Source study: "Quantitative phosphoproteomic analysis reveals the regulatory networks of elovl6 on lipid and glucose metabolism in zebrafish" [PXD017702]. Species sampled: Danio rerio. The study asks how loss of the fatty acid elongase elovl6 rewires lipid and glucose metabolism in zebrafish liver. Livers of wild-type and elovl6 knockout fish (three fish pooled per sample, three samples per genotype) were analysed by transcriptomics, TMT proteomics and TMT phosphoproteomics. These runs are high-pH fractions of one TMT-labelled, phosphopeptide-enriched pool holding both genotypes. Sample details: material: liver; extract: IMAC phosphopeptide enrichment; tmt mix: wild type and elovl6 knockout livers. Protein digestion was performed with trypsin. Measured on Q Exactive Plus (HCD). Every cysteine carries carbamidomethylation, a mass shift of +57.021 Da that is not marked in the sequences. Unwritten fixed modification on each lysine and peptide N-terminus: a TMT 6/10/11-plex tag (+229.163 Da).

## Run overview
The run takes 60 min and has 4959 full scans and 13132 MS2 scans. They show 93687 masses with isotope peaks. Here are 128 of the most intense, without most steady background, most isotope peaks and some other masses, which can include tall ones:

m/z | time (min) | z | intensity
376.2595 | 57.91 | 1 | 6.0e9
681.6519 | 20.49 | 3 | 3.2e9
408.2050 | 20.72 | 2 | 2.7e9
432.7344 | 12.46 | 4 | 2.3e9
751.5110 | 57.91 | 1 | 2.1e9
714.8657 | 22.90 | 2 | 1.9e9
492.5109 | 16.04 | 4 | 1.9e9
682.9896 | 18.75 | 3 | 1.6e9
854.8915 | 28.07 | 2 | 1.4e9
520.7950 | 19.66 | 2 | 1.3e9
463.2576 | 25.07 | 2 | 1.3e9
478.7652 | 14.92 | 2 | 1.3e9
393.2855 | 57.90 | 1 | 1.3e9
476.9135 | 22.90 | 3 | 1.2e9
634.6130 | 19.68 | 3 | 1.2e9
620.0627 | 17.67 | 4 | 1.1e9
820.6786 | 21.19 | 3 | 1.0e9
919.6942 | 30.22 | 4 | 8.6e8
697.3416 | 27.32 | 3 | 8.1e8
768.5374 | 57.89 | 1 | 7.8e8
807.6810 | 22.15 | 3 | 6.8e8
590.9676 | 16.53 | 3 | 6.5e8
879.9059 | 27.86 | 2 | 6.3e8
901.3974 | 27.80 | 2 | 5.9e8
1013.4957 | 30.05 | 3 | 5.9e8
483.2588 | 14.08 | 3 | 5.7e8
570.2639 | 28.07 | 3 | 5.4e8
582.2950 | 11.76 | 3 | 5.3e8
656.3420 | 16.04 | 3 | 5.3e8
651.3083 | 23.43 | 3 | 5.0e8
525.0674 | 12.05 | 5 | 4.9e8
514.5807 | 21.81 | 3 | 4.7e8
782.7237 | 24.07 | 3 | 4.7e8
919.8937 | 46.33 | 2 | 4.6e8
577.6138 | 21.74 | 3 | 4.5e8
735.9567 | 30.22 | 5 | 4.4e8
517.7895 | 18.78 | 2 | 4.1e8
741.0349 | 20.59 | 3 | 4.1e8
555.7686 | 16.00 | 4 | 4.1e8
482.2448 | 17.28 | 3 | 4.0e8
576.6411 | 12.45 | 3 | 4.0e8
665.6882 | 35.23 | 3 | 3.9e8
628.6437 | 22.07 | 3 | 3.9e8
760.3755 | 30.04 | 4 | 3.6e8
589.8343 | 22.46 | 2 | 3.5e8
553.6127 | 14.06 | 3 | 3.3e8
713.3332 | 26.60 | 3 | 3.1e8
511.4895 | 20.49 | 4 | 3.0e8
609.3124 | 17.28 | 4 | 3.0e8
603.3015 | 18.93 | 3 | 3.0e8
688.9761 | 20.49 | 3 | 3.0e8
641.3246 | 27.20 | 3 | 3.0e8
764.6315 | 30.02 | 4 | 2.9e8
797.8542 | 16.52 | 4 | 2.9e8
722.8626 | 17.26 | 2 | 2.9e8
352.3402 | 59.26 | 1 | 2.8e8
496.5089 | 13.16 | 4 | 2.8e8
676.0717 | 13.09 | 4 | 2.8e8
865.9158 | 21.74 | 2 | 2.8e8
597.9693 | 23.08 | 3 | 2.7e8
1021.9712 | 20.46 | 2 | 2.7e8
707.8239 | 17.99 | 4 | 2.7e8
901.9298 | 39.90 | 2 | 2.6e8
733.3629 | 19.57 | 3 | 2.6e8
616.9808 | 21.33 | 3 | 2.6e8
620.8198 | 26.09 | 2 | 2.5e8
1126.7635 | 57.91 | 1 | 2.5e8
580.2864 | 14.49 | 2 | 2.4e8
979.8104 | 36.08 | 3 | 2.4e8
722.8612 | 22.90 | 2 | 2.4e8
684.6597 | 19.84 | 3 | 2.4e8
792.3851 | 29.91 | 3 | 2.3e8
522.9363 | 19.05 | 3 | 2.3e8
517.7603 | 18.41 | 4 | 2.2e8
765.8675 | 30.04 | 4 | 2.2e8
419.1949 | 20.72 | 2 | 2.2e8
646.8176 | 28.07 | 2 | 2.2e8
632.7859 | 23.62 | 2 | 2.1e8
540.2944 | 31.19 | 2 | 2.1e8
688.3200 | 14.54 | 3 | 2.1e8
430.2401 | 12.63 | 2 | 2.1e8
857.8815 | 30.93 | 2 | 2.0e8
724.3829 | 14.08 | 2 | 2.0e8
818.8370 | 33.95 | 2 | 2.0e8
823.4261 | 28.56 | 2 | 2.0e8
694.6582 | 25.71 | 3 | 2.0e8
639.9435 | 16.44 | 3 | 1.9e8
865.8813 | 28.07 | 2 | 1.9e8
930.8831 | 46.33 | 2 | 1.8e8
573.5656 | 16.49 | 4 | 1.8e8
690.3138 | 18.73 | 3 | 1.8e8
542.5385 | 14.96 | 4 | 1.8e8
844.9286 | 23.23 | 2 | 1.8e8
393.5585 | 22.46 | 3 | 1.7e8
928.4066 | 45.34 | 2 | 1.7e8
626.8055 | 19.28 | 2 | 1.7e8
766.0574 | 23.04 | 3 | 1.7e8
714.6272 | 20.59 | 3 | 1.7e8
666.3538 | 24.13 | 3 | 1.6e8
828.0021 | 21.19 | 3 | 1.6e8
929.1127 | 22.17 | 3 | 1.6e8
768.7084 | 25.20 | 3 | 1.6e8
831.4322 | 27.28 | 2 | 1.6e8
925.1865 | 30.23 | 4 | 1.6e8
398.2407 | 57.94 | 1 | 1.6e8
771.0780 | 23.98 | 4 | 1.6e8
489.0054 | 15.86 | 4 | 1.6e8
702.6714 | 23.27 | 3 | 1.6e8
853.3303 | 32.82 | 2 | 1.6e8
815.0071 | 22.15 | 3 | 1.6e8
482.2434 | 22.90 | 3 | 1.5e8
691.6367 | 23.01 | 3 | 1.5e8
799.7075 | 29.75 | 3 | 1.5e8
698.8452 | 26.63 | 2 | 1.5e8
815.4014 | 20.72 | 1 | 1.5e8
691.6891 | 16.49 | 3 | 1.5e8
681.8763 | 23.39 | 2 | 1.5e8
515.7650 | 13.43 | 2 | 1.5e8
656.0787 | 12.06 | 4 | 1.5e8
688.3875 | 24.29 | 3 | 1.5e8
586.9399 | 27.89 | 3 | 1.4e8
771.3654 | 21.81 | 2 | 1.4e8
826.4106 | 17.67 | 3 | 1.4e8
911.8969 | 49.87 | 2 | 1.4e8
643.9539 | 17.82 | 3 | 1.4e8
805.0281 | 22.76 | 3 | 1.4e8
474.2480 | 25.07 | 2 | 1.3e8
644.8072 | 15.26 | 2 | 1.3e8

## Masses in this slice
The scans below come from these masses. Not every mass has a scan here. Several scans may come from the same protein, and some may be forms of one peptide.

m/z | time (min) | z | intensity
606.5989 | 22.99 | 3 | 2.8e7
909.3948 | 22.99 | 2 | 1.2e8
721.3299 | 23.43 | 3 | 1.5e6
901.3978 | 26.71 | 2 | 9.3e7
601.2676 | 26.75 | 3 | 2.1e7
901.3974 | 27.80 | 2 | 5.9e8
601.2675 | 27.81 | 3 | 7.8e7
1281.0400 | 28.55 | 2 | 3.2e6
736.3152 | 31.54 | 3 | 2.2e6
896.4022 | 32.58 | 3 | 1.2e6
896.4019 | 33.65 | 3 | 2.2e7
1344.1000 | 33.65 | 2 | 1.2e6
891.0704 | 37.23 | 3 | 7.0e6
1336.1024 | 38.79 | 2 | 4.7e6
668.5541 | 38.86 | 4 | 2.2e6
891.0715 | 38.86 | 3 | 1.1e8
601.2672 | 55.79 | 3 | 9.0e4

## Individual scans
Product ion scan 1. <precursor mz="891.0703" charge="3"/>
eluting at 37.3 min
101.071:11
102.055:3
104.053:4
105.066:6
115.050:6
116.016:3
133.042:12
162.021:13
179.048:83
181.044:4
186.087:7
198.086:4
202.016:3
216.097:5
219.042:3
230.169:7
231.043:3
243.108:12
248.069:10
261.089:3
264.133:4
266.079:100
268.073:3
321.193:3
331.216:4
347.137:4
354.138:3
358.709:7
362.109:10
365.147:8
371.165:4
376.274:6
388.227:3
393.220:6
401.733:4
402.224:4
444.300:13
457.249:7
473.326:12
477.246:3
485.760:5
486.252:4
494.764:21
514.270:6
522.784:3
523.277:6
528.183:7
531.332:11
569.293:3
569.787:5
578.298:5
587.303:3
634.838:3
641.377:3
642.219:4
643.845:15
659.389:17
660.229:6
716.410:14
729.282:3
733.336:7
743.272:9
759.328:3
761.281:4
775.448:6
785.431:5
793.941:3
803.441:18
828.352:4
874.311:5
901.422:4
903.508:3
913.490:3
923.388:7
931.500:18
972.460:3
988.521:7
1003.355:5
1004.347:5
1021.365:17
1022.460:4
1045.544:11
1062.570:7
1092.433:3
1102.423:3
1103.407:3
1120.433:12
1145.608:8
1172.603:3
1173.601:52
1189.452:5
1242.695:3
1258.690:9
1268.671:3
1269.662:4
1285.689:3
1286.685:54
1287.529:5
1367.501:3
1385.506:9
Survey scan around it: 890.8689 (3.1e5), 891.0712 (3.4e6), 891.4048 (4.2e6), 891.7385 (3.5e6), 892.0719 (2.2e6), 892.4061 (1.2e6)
First choice: TLSQGSQGGQLPPS[Phospho]PSNTMEVSC [75%]; or TLSQGSQGGQLPPSPS[Phospho]NTMEVSC [15%]; or TLSQGSQGGQLPPSPSNT[Phospho]MEVSC [10%]
The site of the modification is ambiguous.
Protein: Protein NDRG2 (ndrg2, Q5PR98)
Ion assignments, assuming the first:
179.048 → y1
266.079 → y2
365.147 → y3
1385.506 → y12
331.216 → b1
444.300 → b2
531.332 → b3
659.389 → b4
716.410 → b5
803.441 → b6
931.500 → b7
988.521 → b8
1045.544 → b9
1173.601 → b10
1286.685 → b11
248.069 → y2-H2O
347.137 → y3-H2O
1287.529 → y12-H3PO4
1367.501 → y12-H2O
641.377 → b4-H2O
785.431 → b6-H2O
913.490 → b7-H2O
1268.671 → b11-H2O
1269.662 → b11-NH3
775.448 → a6
903.508 → a7
1145.608 → a10
1258.690 → a11
115.050 → GG internal
186.087 → QG internal
198.086 → SQ-H2O internal
216.097 → SQ internal
243.108 → QGG internal
261.089 → ME internal
362.109 → PPS[Phospho] internal
371.165 → QGGQ internal
101.071 → imm(Q)
102.055 → imm(E)
104.053 → imm(M)
133.042 → imm(C(cam))
230.169 → cleaved tag

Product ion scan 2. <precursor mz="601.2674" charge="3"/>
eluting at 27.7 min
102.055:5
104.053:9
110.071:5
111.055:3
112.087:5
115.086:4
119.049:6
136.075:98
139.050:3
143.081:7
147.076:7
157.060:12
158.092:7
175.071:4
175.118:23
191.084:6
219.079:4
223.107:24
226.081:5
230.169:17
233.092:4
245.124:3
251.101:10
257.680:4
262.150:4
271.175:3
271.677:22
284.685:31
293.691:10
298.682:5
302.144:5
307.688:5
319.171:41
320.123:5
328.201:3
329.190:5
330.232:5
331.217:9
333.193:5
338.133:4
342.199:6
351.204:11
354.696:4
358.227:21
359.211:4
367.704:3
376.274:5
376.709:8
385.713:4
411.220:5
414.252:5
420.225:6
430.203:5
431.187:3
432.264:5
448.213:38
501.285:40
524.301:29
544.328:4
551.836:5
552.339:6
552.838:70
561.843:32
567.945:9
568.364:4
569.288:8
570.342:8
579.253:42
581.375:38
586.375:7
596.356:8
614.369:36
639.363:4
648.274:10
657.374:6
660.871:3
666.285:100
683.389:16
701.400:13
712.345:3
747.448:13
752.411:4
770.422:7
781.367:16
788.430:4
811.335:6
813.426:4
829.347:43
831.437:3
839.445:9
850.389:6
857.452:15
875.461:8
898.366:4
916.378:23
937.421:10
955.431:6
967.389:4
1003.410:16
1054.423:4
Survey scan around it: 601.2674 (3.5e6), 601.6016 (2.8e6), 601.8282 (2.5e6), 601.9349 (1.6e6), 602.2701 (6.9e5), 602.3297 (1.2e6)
First choice: TTS[Phospho]LSSSYSMEGSR [95%]
Protein: Protein NDRG2 (ndrg2, Q5PR98)
Ion assignments:
175.118 → y1
262.150 → y2
319.171 → y3
448.213 → y4
579.253 → y5
666.285 → y6
829.347 → y7
916.378 → y8
1003.410 → y9
331.217 → b1
432.264 → b2
712.345 → b4
158.092 → y1-NH3
245.124 → y2-NH3
302.144 → y3-NH3
430.203 → y4-H2O
431.187 → y4-NH3
648.274 → y6-H2O
811.335 → y7-H2O
898.366 → y8-H2O
414.252 → b2-H2O
501.285 → b3-H3PO4
614.369 → b4-H3PO4
701.400 → b5-H3PO4
781.367 → b5-H2O
788.430 → b6-H3PO4
875.461 → b7-H3PO4
955.431 → b7-H2O
147.076 → SS-CO internal
157.060 → SS-H2O internal
175.071 → SS internal
191.084 → SM-CO internal
219.079 → SM internal
223.107 → SY-CO internal
233.092 → SY-H2O internal
251.101 → SY internal
320.123 → SSY-H2O internal
338.133 → SSY internal
102.055 → imm(E)
104.053 → imm(M)
112.087 → imm(R-NH3)
136.075 → imm(Y)
230.169 → cleaved tag

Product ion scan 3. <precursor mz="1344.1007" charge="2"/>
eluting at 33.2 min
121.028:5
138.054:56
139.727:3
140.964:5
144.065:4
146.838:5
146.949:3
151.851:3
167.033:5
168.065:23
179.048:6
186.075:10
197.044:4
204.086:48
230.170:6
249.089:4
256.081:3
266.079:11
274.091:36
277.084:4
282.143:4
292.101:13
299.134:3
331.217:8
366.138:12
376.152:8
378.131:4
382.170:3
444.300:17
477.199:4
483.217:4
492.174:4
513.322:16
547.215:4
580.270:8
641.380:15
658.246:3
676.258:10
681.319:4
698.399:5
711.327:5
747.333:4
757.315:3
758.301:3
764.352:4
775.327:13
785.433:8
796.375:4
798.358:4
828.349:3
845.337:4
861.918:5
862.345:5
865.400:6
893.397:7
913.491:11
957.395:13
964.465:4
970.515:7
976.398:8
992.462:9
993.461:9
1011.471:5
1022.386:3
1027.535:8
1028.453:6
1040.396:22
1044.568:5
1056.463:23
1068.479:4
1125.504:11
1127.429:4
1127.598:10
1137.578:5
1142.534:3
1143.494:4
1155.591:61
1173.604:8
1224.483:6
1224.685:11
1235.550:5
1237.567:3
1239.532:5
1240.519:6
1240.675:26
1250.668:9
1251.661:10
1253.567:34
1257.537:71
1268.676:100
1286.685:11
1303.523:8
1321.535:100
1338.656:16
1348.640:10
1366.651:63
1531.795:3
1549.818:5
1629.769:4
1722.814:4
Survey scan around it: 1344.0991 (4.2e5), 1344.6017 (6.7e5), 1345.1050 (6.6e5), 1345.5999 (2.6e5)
First choice: TLS[Phospho]QGSQGGQLPPSPSNTM[Oxidation]EVSC [99%]
Protein: Protein NDRG2 (ndrg2, Q5PR98)
Ion assignments:
179.048 → y1
266.079 → y2
1040.396 → y9
1127.429 → y10
1224.483 → y11
1321.535 → y12
331.217 → b1
444.300 → b2
796.375 → b5
1011.471 → b7
1068.479 → b8
1125.504 → b9
1253.567 → b10
1366.651 → b11
976.398 → y9-CH4SO
1022.386 → y9-H2O
1257.537 → y12-CH4SO
1303.523 → y12-H2O
513.322 → b3-H3PO4
641.380 → b4-H3PO4
698.399 → b5-H3PO4
785.433 → b6-H3PO4
865.400 → b6-H2O
913.491 → b7-H3PO4
993.461 → b7-H2O
970.515 → b8-H3PO4
1027.535 → b9-H3PO4
1155.591 → b10-H3PO4
1235.550 → b10-H2O
1268.676 → b11-H3PO4
1348.640 → b11-H2O
1549.818 → b14-H3PO4
1629.769 → b14-H2O
1338.656 → a11
249.089 → TM[Oxidation] internal
277.084 → M[Oxidation]E internal
282.143 → PPS internal
299.134 → PSN internal
376.152 → M[Oxidation]EV internal
378.131 → TM[Oxidation]E internal
477.199 → TM[Oxidation]EV internal
483.217 → PSPSN internal
492.174 → NTM[Oxidation]E internal
547.215 → PSNTM[Oxidation] internal
580.270 → PPSPSN internal
676.258 → PSNTM[Oxidation]E internal
230.170 → cleaved tag

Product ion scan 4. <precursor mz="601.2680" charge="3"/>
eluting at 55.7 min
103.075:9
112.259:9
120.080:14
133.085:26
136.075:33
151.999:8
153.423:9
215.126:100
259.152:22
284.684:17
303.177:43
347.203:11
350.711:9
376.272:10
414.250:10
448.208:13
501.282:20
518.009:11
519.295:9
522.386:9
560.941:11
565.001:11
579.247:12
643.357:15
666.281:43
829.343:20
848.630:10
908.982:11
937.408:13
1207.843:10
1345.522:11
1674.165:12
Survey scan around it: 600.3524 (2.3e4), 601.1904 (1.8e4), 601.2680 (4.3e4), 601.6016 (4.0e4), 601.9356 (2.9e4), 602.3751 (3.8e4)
First choice: TTSLS[Phospho]SSYSMEGSR [40%]; or TTSLSS[Phospho]SYSMEGSR [20%]; or TTSLSSS[Phospho]YSMEGSR [20%]
The site of the modification is ambiguous.
Protein: Protein NDRG2 (ndrg2, Q5PR98), if the peptide is right
Ion assignments, assuming the first:
448.208 → y4
579.247 → y5
666.281 → y6
829.343 → y7
519.295 → b3
414.250 → b2-H2O
501.282 → b3-H2O
136.075 → imm(Y)

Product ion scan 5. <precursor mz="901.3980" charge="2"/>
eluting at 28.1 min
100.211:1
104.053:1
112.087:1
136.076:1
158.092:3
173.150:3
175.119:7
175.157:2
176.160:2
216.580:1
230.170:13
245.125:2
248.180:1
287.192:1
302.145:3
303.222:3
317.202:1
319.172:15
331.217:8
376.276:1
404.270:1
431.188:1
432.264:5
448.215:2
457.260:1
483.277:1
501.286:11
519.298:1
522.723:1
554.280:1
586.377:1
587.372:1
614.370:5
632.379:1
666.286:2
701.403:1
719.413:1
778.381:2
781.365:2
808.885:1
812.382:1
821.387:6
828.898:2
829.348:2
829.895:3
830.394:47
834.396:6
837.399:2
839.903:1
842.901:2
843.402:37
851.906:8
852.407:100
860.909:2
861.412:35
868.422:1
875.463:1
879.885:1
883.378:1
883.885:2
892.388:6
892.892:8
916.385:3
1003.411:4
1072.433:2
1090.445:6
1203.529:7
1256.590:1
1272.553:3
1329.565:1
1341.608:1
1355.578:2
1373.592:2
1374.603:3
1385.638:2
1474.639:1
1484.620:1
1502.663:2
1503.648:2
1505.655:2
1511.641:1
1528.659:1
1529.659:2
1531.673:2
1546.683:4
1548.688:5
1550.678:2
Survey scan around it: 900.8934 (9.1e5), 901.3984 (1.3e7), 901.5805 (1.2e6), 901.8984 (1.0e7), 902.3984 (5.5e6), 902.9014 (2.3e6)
Same neutral mass as scan 2, in a different charge state and at about the same time. The peaks in common include that scan's b2, y1, y3, y4, y6, y7, y8 and y9.
First choice: TTS[Phospho]LSSSYSMEGSR [90%]
Protein: Protein NDRG2 (ndrg2, Q5PR98)
Ion assignments:
175.119 → y1
319.172 → y3
448.215 → y4
666.286 → y6
829.348 → y7
916.385 → y8
1003.411 → y9
1090.445 → y10
1203.529 → y11
331.217 → b1
432.264 → b2
158.092 → y1-NH3
245.125 → y2-NH3
302.145 → y3-NH3
431.188 → y4-NH3
1072.433 → y10-H2O
1272.553 → y12-H3PO4
1373.592 → y13-H3PO4
501.286 → b3-H3PO4
614.370 → b4-H3PO4
701.403 → b5-H3PO4
781.365 → b5-H2O
875.463 → b7-H3PO4
1256.590 → b10-H3PO4
1385.638 → b11-H3PO4
303.222 → a1
404.270 → a2
852.407 → prec-H3PO4++
892.388 → prec-H2O++
104.053 → imm(M)
112.087 → imm(R-NH3)
136.076 → imm(Y)
230.170 → cleaved tag
892.892 → prec-H2O++ isotope
1374.603 → y13-H3PO4 isotope

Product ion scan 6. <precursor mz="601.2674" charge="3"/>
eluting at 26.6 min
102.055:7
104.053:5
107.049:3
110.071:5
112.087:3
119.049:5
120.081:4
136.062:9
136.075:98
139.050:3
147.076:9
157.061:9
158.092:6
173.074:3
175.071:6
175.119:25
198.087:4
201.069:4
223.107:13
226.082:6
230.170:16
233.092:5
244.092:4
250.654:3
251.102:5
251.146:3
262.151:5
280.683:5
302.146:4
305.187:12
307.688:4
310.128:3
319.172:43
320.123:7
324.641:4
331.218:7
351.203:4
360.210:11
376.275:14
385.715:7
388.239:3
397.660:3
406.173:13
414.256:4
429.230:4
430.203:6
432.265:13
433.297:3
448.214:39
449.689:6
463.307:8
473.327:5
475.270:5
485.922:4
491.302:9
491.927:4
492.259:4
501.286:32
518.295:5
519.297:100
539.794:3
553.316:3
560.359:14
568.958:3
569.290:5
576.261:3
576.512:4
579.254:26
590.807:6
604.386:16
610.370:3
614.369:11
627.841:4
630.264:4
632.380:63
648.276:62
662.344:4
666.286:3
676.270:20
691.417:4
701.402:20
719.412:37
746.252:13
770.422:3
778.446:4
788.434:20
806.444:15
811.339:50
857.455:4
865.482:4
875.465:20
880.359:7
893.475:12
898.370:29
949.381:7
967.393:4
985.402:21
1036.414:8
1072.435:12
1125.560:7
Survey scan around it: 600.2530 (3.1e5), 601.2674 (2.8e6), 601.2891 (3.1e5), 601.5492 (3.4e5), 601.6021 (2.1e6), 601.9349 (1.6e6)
The same precursor as scan 2. A modification may sit on another residue here, which would move the fragments between the two sites. The peaks in common include scan 2's b1, b2, y1, y2, y3, y4 and y5.
First choice: TTSLSSSYS[Phospho]MEGSR [99%]
Protein: Protein NDRG2 (ndrg2, Q5PR98)
Ion assignments:
175.119 → y1
262.151 → y2
319.172 → y3
448.214 → y4
579.254 → y5
746.252 → y6
331.218 → b1
432.265 → b2
519.297 → b3
632.380 → b4
719.412 → b5
806.444 → b6
893.475 → b7
158.092 → y1-NH3
302.146 → y3-NH3
430.203 → y4-H2O
648.276 → y6-H3PO4
324.641 → y6-H3PO4++
811.339 → y7-H3PO4
406.173 → y7-H3PO4++
898.370 → y8-H3PO4
449.689 → y8-H3PO4++
985.402 → y9-H3PO4
1072.435 → y10-H3PO4
414.256 → b2-H2O
501.286 → b3-H2O
614.369 → b4-H2O
701.402 → b5-H2O
788.434 → b6-H2O
875.465 → b7-H2O
1125.560 → b9-H3PO4
491.302 → a3
604.386 → a4
691.417 → a5
778.446 → a6
865.482 → a7
147.076 → SS-CO internal
157.061 → SS-H2O internal
175.071 → SS internal
223.107 → SY-CO internal
233.092 → SY-H2O internal
251.102 → SY internal
102.055 → imm(E)
104.053 → imm(M)
112.087 → imm(R-NH3)
136.075 → imm(Y)
230.170 → cleaved tag

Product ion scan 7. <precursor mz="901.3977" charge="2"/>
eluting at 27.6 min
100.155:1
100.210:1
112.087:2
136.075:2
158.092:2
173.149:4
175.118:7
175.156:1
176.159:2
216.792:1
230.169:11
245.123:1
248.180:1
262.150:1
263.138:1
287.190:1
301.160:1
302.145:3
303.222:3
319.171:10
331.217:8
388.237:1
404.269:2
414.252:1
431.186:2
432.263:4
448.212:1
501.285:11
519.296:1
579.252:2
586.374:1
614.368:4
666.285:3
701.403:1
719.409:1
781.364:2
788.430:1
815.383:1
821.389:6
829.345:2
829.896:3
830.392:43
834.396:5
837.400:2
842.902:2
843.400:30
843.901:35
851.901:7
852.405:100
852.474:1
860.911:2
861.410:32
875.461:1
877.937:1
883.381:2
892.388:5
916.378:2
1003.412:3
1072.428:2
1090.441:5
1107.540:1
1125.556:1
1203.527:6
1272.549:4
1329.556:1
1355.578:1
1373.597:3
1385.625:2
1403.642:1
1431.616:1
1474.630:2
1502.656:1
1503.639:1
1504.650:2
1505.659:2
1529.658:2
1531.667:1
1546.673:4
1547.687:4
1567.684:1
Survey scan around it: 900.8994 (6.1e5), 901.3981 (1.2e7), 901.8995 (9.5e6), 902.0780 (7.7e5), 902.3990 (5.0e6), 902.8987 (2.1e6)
The same neutral mass as scan 2, in a different charge state and at about the same time. The peaks in common include scan 2's y2, y3, y4, y5, y6, y7, y8 and y9.
First choice: TTS[Phospho]LSSSYSMEGSR [98%]
Protein: Protein NDRG2 (ndrg2, Q5PR98)
Ion assignments:
175.118 → y1
262.150 → y2
319.171 → y3
448.212 → y4
579.252 → y5
666.285 → y6
829.345 → y7
916.378 → y8
1003.412 → y9
1090.441 → y10
1203.527 → y11
331.217 → b1
432.263 → b2
158.092 → y1-NH3
245.123 → y2-NH3
301.160 → y3-H2O
302.145 → y3-NH3
431.186 → y4-NH3
1072.428 → y10-H2O
1272.549 → y12-H3PO4
1373.597 → y13-H3PO4
414.252 → b2-H2O
501.285 → b3-H3PO4
614.368 → b4-H3PO4
701.403 → b5-H3PO4
781.364 → b5-H2O
788.430 → b6-H3PO4
875.461 → b7-H3PO4
1125.556 → b9-H3PO4
303.222 → a1
404.269 → a2
852.405 → prec-H3PO4++
892.388 → prec-H2O++
112.087 → imm(R-NH3)
136.075 → imm(Y)
230.169 → cleaved tag

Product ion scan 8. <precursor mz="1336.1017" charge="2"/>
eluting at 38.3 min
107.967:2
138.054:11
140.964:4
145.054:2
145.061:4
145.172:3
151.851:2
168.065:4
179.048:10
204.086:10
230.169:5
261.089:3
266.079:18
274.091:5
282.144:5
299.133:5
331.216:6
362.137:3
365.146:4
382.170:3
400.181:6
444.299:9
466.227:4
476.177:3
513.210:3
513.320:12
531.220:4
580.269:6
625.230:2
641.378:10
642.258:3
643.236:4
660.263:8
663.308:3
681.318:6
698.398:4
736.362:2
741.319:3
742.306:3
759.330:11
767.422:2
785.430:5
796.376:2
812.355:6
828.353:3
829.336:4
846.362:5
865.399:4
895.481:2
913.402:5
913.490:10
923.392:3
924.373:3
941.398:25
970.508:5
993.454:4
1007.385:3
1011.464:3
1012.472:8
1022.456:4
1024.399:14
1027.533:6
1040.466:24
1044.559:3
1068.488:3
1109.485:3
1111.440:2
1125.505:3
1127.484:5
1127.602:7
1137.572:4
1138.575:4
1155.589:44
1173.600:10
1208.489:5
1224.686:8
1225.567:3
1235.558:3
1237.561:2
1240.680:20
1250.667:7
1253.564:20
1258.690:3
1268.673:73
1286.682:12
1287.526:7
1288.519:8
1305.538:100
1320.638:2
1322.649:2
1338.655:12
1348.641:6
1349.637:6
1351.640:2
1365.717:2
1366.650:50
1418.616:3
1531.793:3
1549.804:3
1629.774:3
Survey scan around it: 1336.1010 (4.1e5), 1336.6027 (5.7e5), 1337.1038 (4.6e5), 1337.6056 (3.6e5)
Compared with scan 3, this peptide measures about 16.00 Da lighter. Recurring here: that scan's b5, b7, b8, b9, b10, b11, y1 and y2. Shifted by that mass: scan 3's y9 to 1024.399, y10 to 1111.440, y11 to 1208.489, y12 to 1305.538.
First choice: TLS[Phospho]QGSQGGQLPPSPSNTMEVSC [99%]
Protein: Protein NDRG2 (ndrg2, Q5PR98)
Ion assignments:
179.048 → y1
266.079 → y2
365.146 → y3
625.230 → y5
1024.399 → y9
1111.440 → y10
1208.489 → y11
1305.538 → y12
1418.616 → y13
331.216 → b1
444.299 → b2
796.376 → b5
1011.464 → b7
1068.488 → b8
1125.505 → b9
1253.564 → b10
1366.650 → b11
476.177 → y4-H2O
1287.526 → y12-H2O
1288.519 → y12-NH3
513.320 → b3-H3PO4
641.378 → b4-H3PO4
698.398 → b5-H3PO4
785.430 → b6-H3PO4
865.399 → b6-H2O
913.490 → b7-H3PO4
993.454 → b7-H2O
970.508 → b8-H3PO4
1027.533 → b9-H3PO4
1155.589 → b10-H3PO4
1235.558 → b10-H2O
1268.673 → b11-H3PO4
1348.641 → b11-H2O
1365.717 → b12-H3PO4
1549.804 → b14-H3PO4
1629.774 → b14-H2O
1225.567 → a10
1338.655 → a11
145.061 → GS internal
261.089 → ME internal
282.144 → PPS internal
299.133 → PSN internal
362.137 → TME internal
400.181 → PSNT internal
466.227 → PPSPS internal
531.220 → PSNTM internal
580.269 → PPSPSN internal
660.263 → PSNTME internal
230.169 → cleaved tag
1349.637 → b11-H2O isotope

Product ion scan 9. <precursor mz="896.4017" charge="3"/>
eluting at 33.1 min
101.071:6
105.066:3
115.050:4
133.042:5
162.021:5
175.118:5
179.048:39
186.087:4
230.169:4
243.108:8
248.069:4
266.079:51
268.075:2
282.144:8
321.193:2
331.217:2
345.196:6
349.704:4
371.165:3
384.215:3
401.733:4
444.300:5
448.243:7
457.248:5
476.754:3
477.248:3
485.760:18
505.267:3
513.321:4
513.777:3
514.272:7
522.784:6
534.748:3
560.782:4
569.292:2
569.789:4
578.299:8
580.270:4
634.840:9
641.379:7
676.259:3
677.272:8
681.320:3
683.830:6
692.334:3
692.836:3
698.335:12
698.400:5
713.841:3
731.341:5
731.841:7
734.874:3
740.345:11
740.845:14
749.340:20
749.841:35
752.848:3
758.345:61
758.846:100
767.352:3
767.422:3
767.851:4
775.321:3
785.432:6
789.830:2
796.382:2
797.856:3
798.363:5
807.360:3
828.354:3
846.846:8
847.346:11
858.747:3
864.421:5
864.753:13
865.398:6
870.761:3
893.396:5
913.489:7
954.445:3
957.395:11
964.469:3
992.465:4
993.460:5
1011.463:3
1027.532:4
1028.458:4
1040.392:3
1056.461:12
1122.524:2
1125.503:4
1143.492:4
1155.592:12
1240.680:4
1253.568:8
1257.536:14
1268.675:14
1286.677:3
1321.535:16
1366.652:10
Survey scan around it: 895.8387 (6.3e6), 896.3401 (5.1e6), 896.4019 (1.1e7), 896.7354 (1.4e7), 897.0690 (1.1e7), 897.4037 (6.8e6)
Same neutral mass as scan 3, at another charge and at about the same time. The peaks in common include that scan's b7, b9, b10, b11, y1, y2, y9 and y12.
First choice: TLS[Phospho]QGSQGGQLPPSPSNTM[Oxidation]EVSC [99%]
Protein: Protein NDRG2 (ndrg2, Q5PR98)
Ion assignments:
179.048 → y1
266.079 → y2
1040.392 → y9
1321.535 → y12
331.217 → b1
444.300 → b2
796.382 → b5
1011.463 → b7
1125.503 → b9
1253.568 → b10
1366.652 → b11
248.069 → y2-H2O
1257.536 → y12-CH4SO
513.321 → b3-H3PO4
641.379 → b4-H3PO4
698.400 → b5-H3PO4
785.432 → b6-H3PO4
865.398 → b6-H2O
913.489 → b7-H3PO4
993.460 → b7-H2O
1027.532 → b9-H3PO4
1155.592 → b10-H3PO4
1268.675 → b11-H3PO4
243.108 → QGG internal
282.144 → PPS internal
371.165 → QGGQ internal
580.270 → PPSPSN internal
676.259 → PSNTM[Oxidation]E internal
101.071 → imm(Q)
133.042 → imm(C(cam))
230.169 → cleaved tag

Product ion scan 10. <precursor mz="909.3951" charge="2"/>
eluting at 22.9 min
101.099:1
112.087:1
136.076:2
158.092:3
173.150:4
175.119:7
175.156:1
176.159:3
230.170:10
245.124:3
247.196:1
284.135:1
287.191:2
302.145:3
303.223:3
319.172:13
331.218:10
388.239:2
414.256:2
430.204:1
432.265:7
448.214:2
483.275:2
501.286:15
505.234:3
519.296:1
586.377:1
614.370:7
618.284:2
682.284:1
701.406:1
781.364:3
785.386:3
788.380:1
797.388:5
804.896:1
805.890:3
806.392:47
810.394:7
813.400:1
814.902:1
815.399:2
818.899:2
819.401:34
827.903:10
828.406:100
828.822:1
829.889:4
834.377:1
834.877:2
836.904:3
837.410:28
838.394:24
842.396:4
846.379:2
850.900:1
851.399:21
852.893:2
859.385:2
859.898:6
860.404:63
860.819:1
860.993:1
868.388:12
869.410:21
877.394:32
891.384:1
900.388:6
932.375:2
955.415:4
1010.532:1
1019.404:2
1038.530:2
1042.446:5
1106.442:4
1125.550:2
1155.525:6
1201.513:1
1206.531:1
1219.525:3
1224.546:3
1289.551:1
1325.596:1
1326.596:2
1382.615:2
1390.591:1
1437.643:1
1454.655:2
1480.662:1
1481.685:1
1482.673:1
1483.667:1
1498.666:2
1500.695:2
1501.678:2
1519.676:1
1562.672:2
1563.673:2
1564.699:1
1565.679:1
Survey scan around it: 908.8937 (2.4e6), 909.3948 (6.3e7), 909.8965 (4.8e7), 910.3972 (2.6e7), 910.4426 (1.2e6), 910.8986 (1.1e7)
Compared with scan 5, this peptide measures about 15.99 Da heavier. Recurring here: that scan's b1, b2, y1, y3 and y4. Moved by the same mass: that scan's y6 to 682.284, y8 to 932.375, y9 to 1019.404, y10 to 1106.442, y11 to 1219.525.
First choice: TTS[Phospho]LSSSYSM[Oxidation]EGSR [98%]
Protein: Protein NDRG2 (ndrg2, Q5PR98)
Ion assignments:
175.119 → y1
319.172 → y3
448.214 → y4
682.284 → y6
932.375 → y8
1019.404 → y9
1106.442 → y10
1219.525 → y11
331.218 → b1
432.265 → b2
158.092 → y1-NH3
245.124 → y2-NH3
302.145 → y3-NH3
430.204 → y4-H2O
618.284 → y6-CH4SO
955.415 → y9-CH4SO
1042.446 → y10-CH4SO
1155.525 → y11-CH4SO
1201.513 → y11-H2O
414.256 → b2-H2O
501.286 → b3-H3PO4
614.370 → b4-H3PO4
701.406 → b5-H3PO4
781.364 → b5-H2O
1038.530 → b8-H3PO4
303.223 → a1
860.404 → prec-H3PO4++
877.394 → prec-CH4SO++
900.388 → prec-H2O++
112.087 → imm(R-NH3)
136.076 → imm(Y)
230.170 → cleaved tag

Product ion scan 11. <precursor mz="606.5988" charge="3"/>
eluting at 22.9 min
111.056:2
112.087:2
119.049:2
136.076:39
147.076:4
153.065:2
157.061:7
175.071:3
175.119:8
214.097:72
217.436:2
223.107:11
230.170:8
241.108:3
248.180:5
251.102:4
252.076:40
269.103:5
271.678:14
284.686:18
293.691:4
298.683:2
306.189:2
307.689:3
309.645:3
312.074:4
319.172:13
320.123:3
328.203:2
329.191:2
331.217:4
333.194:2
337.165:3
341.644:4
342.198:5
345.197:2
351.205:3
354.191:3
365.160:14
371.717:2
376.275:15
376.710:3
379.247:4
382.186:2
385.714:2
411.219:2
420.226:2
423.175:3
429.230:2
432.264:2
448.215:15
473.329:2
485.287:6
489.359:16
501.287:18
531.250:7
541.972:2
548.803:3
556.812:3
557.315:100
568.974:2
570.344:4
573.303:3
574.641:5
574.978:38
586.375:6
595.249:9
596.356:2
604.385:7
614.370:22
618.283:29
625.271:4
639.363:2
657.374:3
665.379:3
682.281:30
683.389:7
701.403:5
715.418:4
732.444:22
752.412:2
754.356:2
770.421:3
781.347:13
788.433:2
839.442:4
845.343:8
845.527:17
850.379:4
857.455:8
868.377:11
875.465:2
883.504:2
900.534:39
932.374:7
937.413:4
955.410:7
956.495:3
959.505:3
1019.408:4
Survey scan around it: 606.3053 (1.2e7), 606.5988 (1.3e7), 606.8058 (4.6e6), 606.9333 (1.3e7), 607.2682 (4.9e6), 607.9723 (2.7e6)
Same neutral mass as scan 10, in a different charge state and at about the same time. The peaks in common include scan 10's b1, b2, y1, y3, y4, y6, y8 and y9.
First choice: TTS[Phospho]LSSSYSM[Oxidation]EGSR [95%]
Protein: Protein NDRG2 (ndrg2, Q5PR98)
Ion assignments:
175.119 → y1
319.172 → y3
448.215 → y4
595.249 → y5
682.281 → y6
341.644 → y6++
845.343 → y7
423.175 → y7++
932.374 → y8
1019.408 → y9
331.217 → b1
432.264 → b2
531.250 → y5-CH4SO
618.283 → y6-CH4SO
309.645 → y6-CH4SO++
781.347 → y7-CH4SO
868.377 → y8-CH4SO
955.410 → y9-CH4SO
501.287 → b3-H3PO4
614.370 → b4-H3PO4
701.403 → b5-H3PO4
788.433 → b6-H3PO4
875.465 → b7-H3PO4
112.087 → imm(R-NH3)
136.076 → imm(Y)
230.170 → cleaved tag

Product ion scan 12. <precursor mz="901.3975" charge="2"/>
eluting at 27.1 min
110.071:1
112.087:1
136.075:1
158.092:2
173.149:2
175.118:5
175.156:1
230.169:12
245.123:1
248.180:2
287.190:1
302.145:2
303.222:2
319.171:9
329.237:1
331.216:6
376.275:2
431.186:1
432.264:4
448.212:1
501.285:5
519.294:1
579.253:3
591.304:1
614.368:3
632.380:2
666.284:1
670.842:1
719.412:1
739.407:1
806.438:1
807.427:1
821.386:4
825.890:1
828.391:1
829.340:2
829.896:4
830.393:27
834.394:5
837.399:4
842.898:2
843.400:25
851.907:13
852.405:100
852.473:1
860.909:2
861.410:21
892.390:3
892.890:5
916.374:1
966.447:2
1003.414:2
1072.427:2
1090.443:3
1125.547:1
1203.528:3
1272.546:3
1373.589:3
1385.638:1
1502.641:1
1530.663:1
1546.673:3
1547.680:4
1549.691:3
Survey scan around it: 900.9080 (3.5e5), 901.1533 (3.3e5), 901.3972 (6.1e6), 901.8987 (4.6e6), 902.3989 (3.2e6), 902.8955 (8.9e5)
First choice: TTSLSS[Phospho]SYSMEGSR [30%]; or TTS[Phospho]LSSSYSMEGSR [25%]; or TTSLS[Phospho]SSYSMEGSR [20%]; or TTSLSSS[Phospho]YSMEGSR [15%]
The site of the modification is ambiguous.
Protein: Protein NDRG2 (ndrg2, Q5PR98)
Ion assignments, assuming the first:
175.118 → y1
319.171 → y3
448.212 → y4
579.253 → y5
666.284 → y6
829.340 → y7
916.374 → y8
331.216 → b1
432.264 → b2
519.294 → b3
632.380 → b4
719.412 → b5
158.092 → y1-NH3
245.123 → y2-NH3
302.145 → y3-NH3
431.186 → y4-NH3
1072.427 → y10-H3PO4
1272.546 → y12-H3PO4
1373.589 → y13-H3PO4
501.285 → b3-H2O
614.368 → b4-H2O
1125.547 → b9-H3PO4
1385.638 → b11-H3PO4
303.222 → a1
852.405 → prec-H3PO4++
892.390 → prec-H2O++
112.087 → imm(R-NH3)
136.075 → imm(Y)
230.169 → cleaved tag
892.890 → prec-H2O++ isotope

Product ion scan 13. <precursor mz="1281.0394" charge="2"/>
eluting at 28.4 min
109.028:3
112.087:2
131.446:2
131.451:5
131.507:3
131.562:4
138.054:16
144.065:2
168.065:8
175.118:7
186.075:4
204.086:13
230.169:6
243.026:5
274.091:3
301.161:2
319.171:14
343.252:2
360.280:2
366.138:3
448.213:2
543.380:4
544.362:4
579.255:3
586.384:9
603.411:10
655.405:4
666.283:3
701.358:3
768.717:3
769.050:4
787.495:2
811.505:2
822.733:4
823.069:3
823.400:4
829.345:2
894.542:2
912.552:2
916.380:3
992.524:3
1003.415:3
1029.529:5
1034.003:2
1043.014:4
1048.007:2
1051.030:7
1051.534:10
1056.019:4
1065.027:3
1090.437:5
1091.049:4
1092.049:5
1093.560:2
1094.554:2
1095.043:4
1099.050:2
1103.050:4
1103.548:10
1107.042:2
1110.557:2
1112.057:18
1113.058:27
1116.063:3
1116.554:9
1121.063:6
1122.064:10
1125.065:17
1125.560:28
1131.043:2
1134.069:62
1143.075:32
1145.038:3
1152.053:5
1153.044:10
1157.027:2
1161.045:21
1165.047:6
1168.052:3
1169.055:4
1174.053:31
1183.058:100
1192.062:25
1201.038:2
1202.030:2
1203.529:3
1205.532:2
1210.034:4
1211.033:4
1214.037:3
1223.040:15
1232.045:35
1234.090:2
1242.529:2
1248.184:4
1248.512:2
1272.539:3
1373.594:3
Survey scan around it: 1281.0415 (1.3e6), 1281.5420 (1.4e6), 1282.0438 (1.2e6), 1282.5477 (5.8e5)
Relative to scan 5, the neutral mass is about 759.28 Da heavier. Recurring here: that scan's y3, y4, y6, y7, y8, y9, y10 and y11.
First choice: LSRS[Phospho]RT[Phospho]TS[Phospho]LSSSYSMEGSR [60%]; or LSRS[Phospho]RTT[Phospho]S[Phospho]LSSSYSMEGSR [15%]; or LS[Phospho]RSRT[Phospho]TS[Phospho]LSSSYSMEGSR [10%]
The site of the modification is ambiguous.
Protein: Protein NDRG2 (ndrg2, Q5PR98), if the peptide is right
Ion assignments, assuming the first:
175.118 → y1
319.171 → y3
448.213 → y4
579.255 → y5
666.283 → y6
829.345 → y7
916.380 → y8
1003.415 → y9
1090.437 → y10
1203.529 → y11
343.252 → b1
586.384 → b3
301.161 → y3-H2O
1373.594 → y13-H3PO4
655.405 → b4-H3PO4
811.505 → b5-H3PO4
992.524 → b6-H3PO4
1093.560 → b7-H3PO4
1232.045 → prec-H3PO4++
112.087 → imm(R-NH3)
230.169 → cleaved tag
1094.554 → b7-H3PO4 isotope

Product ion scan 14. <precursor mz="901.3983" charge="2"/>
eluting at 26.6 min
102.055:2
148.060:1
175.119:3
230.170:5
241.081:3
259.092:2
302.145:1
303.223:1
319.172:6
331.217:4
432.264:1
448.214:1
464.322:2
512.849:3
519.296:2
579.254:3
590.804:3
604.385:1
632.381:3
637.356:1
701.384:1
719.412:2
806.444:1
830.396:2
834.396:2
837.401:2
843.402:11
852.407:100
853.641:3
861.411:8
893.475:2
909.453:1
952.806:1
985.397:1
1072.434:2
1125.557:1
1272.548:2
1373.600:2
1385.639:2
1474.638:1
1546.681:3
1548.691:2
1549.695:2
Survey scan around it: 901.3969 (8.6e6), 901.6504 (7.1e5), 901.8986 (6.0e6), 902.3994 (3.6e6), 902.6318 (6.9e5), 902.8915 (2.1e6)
The same precursor as scan 5, but 2 min earlier. A modification may sit on another residue here, which would move the fragments between the two sites. The peaks in common include scan 5's b1, b2, y1, y3 and y4.
First choice: TTSLSSSYS[Phospho]MEGSR [95%]
Protein: Protein NDRG2 (ndrg2, Q5PR98)
Ion assignments:
175.119 → y1
319.172 → y3
448.214 → y4
579.254 → y5
331.217 → b1
432.264 → b2
519.296 → b3
632.381 → b4
719.412 → b5
806.444 → b6
893.475 → b7
302.145 → y3-NH3
985.397 → y9-H3PO4
1072.434 → y10-H3PO4
1272.548 → y12-H3PO4
1373.600 → y13-H3PO4
1125.557 → b9-H3PO4
1385.639 → b11-H3PO4
303.223 → a1
604.385 → a4
852.407 → prec-H3PO4++
102.055 → imm(E)
230.170 → cleaved tag

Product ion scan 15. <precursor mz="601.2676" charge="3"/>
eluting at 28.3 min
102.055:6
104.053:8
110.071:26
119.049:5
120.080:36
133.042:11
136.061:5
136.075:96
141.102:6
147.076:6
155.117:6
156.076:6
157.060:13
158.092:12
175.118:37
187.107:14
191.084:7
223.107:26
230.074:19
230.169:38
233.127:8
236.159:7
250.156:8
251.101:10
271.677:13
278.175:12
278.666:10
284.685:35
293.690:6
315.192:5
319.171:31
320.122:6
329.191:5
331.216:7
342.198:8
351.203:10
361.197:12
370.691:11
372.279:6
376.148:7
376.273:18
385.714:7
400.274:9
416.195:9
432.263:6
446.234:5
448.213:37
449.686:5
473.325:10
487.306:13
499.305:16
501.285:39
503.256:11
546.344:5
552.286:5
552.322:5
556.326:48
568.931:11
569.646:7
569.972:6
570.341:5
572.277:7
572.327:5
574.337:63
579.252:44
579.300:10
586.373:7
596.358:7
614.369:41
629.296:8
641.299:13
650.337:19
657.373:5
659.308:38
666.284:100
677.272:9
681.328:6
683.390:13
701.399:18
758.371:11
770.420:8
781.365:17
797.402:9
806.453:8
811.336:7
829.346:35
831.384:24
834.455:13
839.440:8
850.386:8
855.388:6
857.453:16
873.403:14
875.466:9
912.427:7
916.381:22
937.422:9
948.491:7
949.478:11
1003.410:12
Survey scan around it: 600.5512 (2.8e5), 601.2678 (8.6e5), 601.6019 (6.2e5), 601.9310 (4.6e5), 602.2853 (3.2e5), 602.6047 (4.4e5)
Same neutral mass as scan 7, in a different charge state. The peaks in common include that scan's y1, y3, y4, y5, y6, y7, y8 and y9.
First choice: TTS[Phospho]LSSSYSMEGSR [95%]
Protein: Protein NDRG2 (ndrg2, Q5PR98)
Ion assignments:
175.118 → y1
319.171 → y3
448.213 → y4
579.252 → y5
666.284 → y6
829.346 → y7
916.381 → y8
1003.410 → y9
331.216 → b1
432.263 → b2
158.092 → y1-NH3
811.336 → y7-H2O
449.686 → y8-H2O++
501.285 → b3-H3PO4
614.369 → b4-H3PO4
701.399 → b5-H3PO4
781.365 → b5-H2O
875.466 → b7-H3PO4
102.055 → imm(E)
104.053 → imm(M)
136.075 → imm(Y)
230.169 → cleaved tag

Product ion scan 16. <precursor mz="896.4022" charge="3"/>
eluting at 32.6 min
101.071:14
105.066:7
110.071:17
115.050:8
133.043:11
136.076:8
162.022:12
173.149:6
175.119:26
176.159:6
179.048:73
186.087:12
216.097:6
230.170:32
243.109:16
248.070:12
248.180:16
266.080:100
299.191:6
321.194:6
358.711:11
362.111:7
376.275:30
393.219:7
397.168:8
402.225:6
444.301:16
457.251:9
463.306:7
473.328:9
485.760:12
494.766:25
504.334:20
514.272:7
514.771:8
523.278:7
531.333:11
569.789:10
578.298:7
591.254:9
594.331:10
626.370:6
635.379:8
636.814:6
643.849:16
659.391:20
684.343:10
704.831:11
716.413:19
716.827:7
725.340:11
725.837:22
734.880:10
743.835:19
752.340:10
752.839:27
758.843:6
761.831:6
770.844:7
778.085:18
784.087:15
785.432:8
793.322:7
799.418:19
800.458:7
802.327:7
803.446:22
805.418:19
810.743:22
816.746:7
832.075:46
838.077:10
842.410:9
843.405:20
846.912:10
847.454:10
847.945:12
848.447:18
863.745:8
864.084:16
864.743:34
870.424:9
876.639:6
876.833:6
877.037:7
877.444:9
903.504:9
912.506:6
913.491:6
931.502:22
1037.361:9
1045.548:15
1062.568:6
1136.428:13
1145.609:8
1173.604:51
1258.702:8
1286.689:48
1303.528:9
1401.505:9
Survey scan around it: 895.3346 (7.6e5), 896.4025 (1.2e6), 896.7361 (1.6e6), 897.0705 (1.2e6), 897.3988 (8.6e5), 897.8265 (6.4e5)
Same precursor as scan 9. A modification may sit on another residue here, which would move the fragments between the two sites. Recurring here: that scan's b2, y1 and y2.
First choice: TLSQGSQGGQLPPS[Phospho]PSNTM[Oxidation]EVSC [75%]; or TLSQGSQGGQLPPSPS[Phospho]NTM[Oxidation]EVSC [15%]; or TLSQGSQGGQLPPSPSNT[Phospho]M[Oxidation]EVSC [5%]
The site of the modification is ambiguous.
Protein: Protein NDRG2 (ndrg2, Q5PR98)
Ion assignments, assuming the first:
179.048 → y1
266.080 → y2
1401.505 → y12
444.301 → b2
531.333 → b3
659.391 → b4
716.413 → b5
803.446 → b6
931.502 → b7
1045.548 → b9
1173.604 → b10
1286.689 → b11
248.070 → y2-H2O
1303.528 → y12-H3PO4
785.432 → b6-H2O
913.491 → b7-H2O
903.504 → a7
1145.609 → a10
1258.702 → a11
863.745 → prec-H3PO4+++
243.109 → QGG internal
362.111 → PPS[Phospho] internal
101.071 → imm(Q)
133.043 → imm(C(cam))
230.170 → cleaved tag
864.084 → prec-H3PO4+++ isotope

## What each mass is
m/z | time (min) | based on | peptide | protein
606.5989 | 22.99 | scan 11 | TTS[Phospho]LSSSYSM[Oxidation]EGSR | ndrg2
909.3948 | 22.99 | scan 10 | TTS[Phospho]LSSSYSM[Oxidation]EGSR | ndrg2
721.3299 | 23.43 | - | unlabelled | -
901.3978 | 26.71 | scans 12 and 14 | TTSLSSSYS[Phospho]MEGSR | ndrg2
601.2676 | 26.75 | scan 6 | TTSLSSSYS[Phospho]MEGSR | ndrg2
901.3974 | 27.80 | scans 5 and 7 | TTS[Phospho]LSSSYSMEGSR | ndrg2
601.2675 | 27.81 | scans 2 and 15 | TTS[Phospho]LSSSYSMEGSR | ndrg2
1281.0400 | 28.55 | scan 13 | LSRS[Phospho]RT[Phospho]TS[Phospho]LSSSYSMEGSR (uncertain) | ndrg2, if the peptide is right
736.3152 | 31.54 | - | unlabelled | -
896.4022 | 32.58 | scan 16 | TLSQGSQGGQLPPS[Phospho]PSNTM[Oxidation]EVSC (site uncertain) | ndrg2
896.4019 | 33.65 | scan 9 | TLS[Phospho]QGSQGGQLPPSPSNTM[Oxidation]EVSC | ndrg2
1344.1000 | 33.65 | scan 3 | TLS[Phospho]QGSQGGQLPPSPSNTM[Oxidation]EVSC | ndrg2
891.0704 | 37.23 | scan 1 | TLSQGSQGGQLPPS[Phospho]PSNTMEVSC (site uncertain) | ndrg2
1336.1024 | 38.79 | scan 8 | TLS[Phospho]QGSQGGQLPPSPSNTMEVSC | ndrg2
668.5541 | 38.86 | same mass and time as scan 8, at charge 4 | TLS[Phospho]QGSQGGQLPPSPSNTMEVSC | ndrg2
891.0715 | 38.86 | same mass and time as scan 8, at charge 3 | TLS[Phospho]QGSQGGQLPPSPSNTMEVSC | ndrg2
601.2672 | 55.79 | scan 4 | TTSLS[Phospho]SSYSMEGSR (only a guess) | ndrg2, if the peptide is right

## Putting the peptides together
- Scans 1, 2, 3, 5, 6, 7, 8, 9, 10, 11, 12, 14, 15 and 16: 2 peptides of Protein NDRG2 (ndrg2, Q5PR98). These scans cover residues 328-341 and 346-368 of its 368 residues. Scans 4 and 13 may belong here too.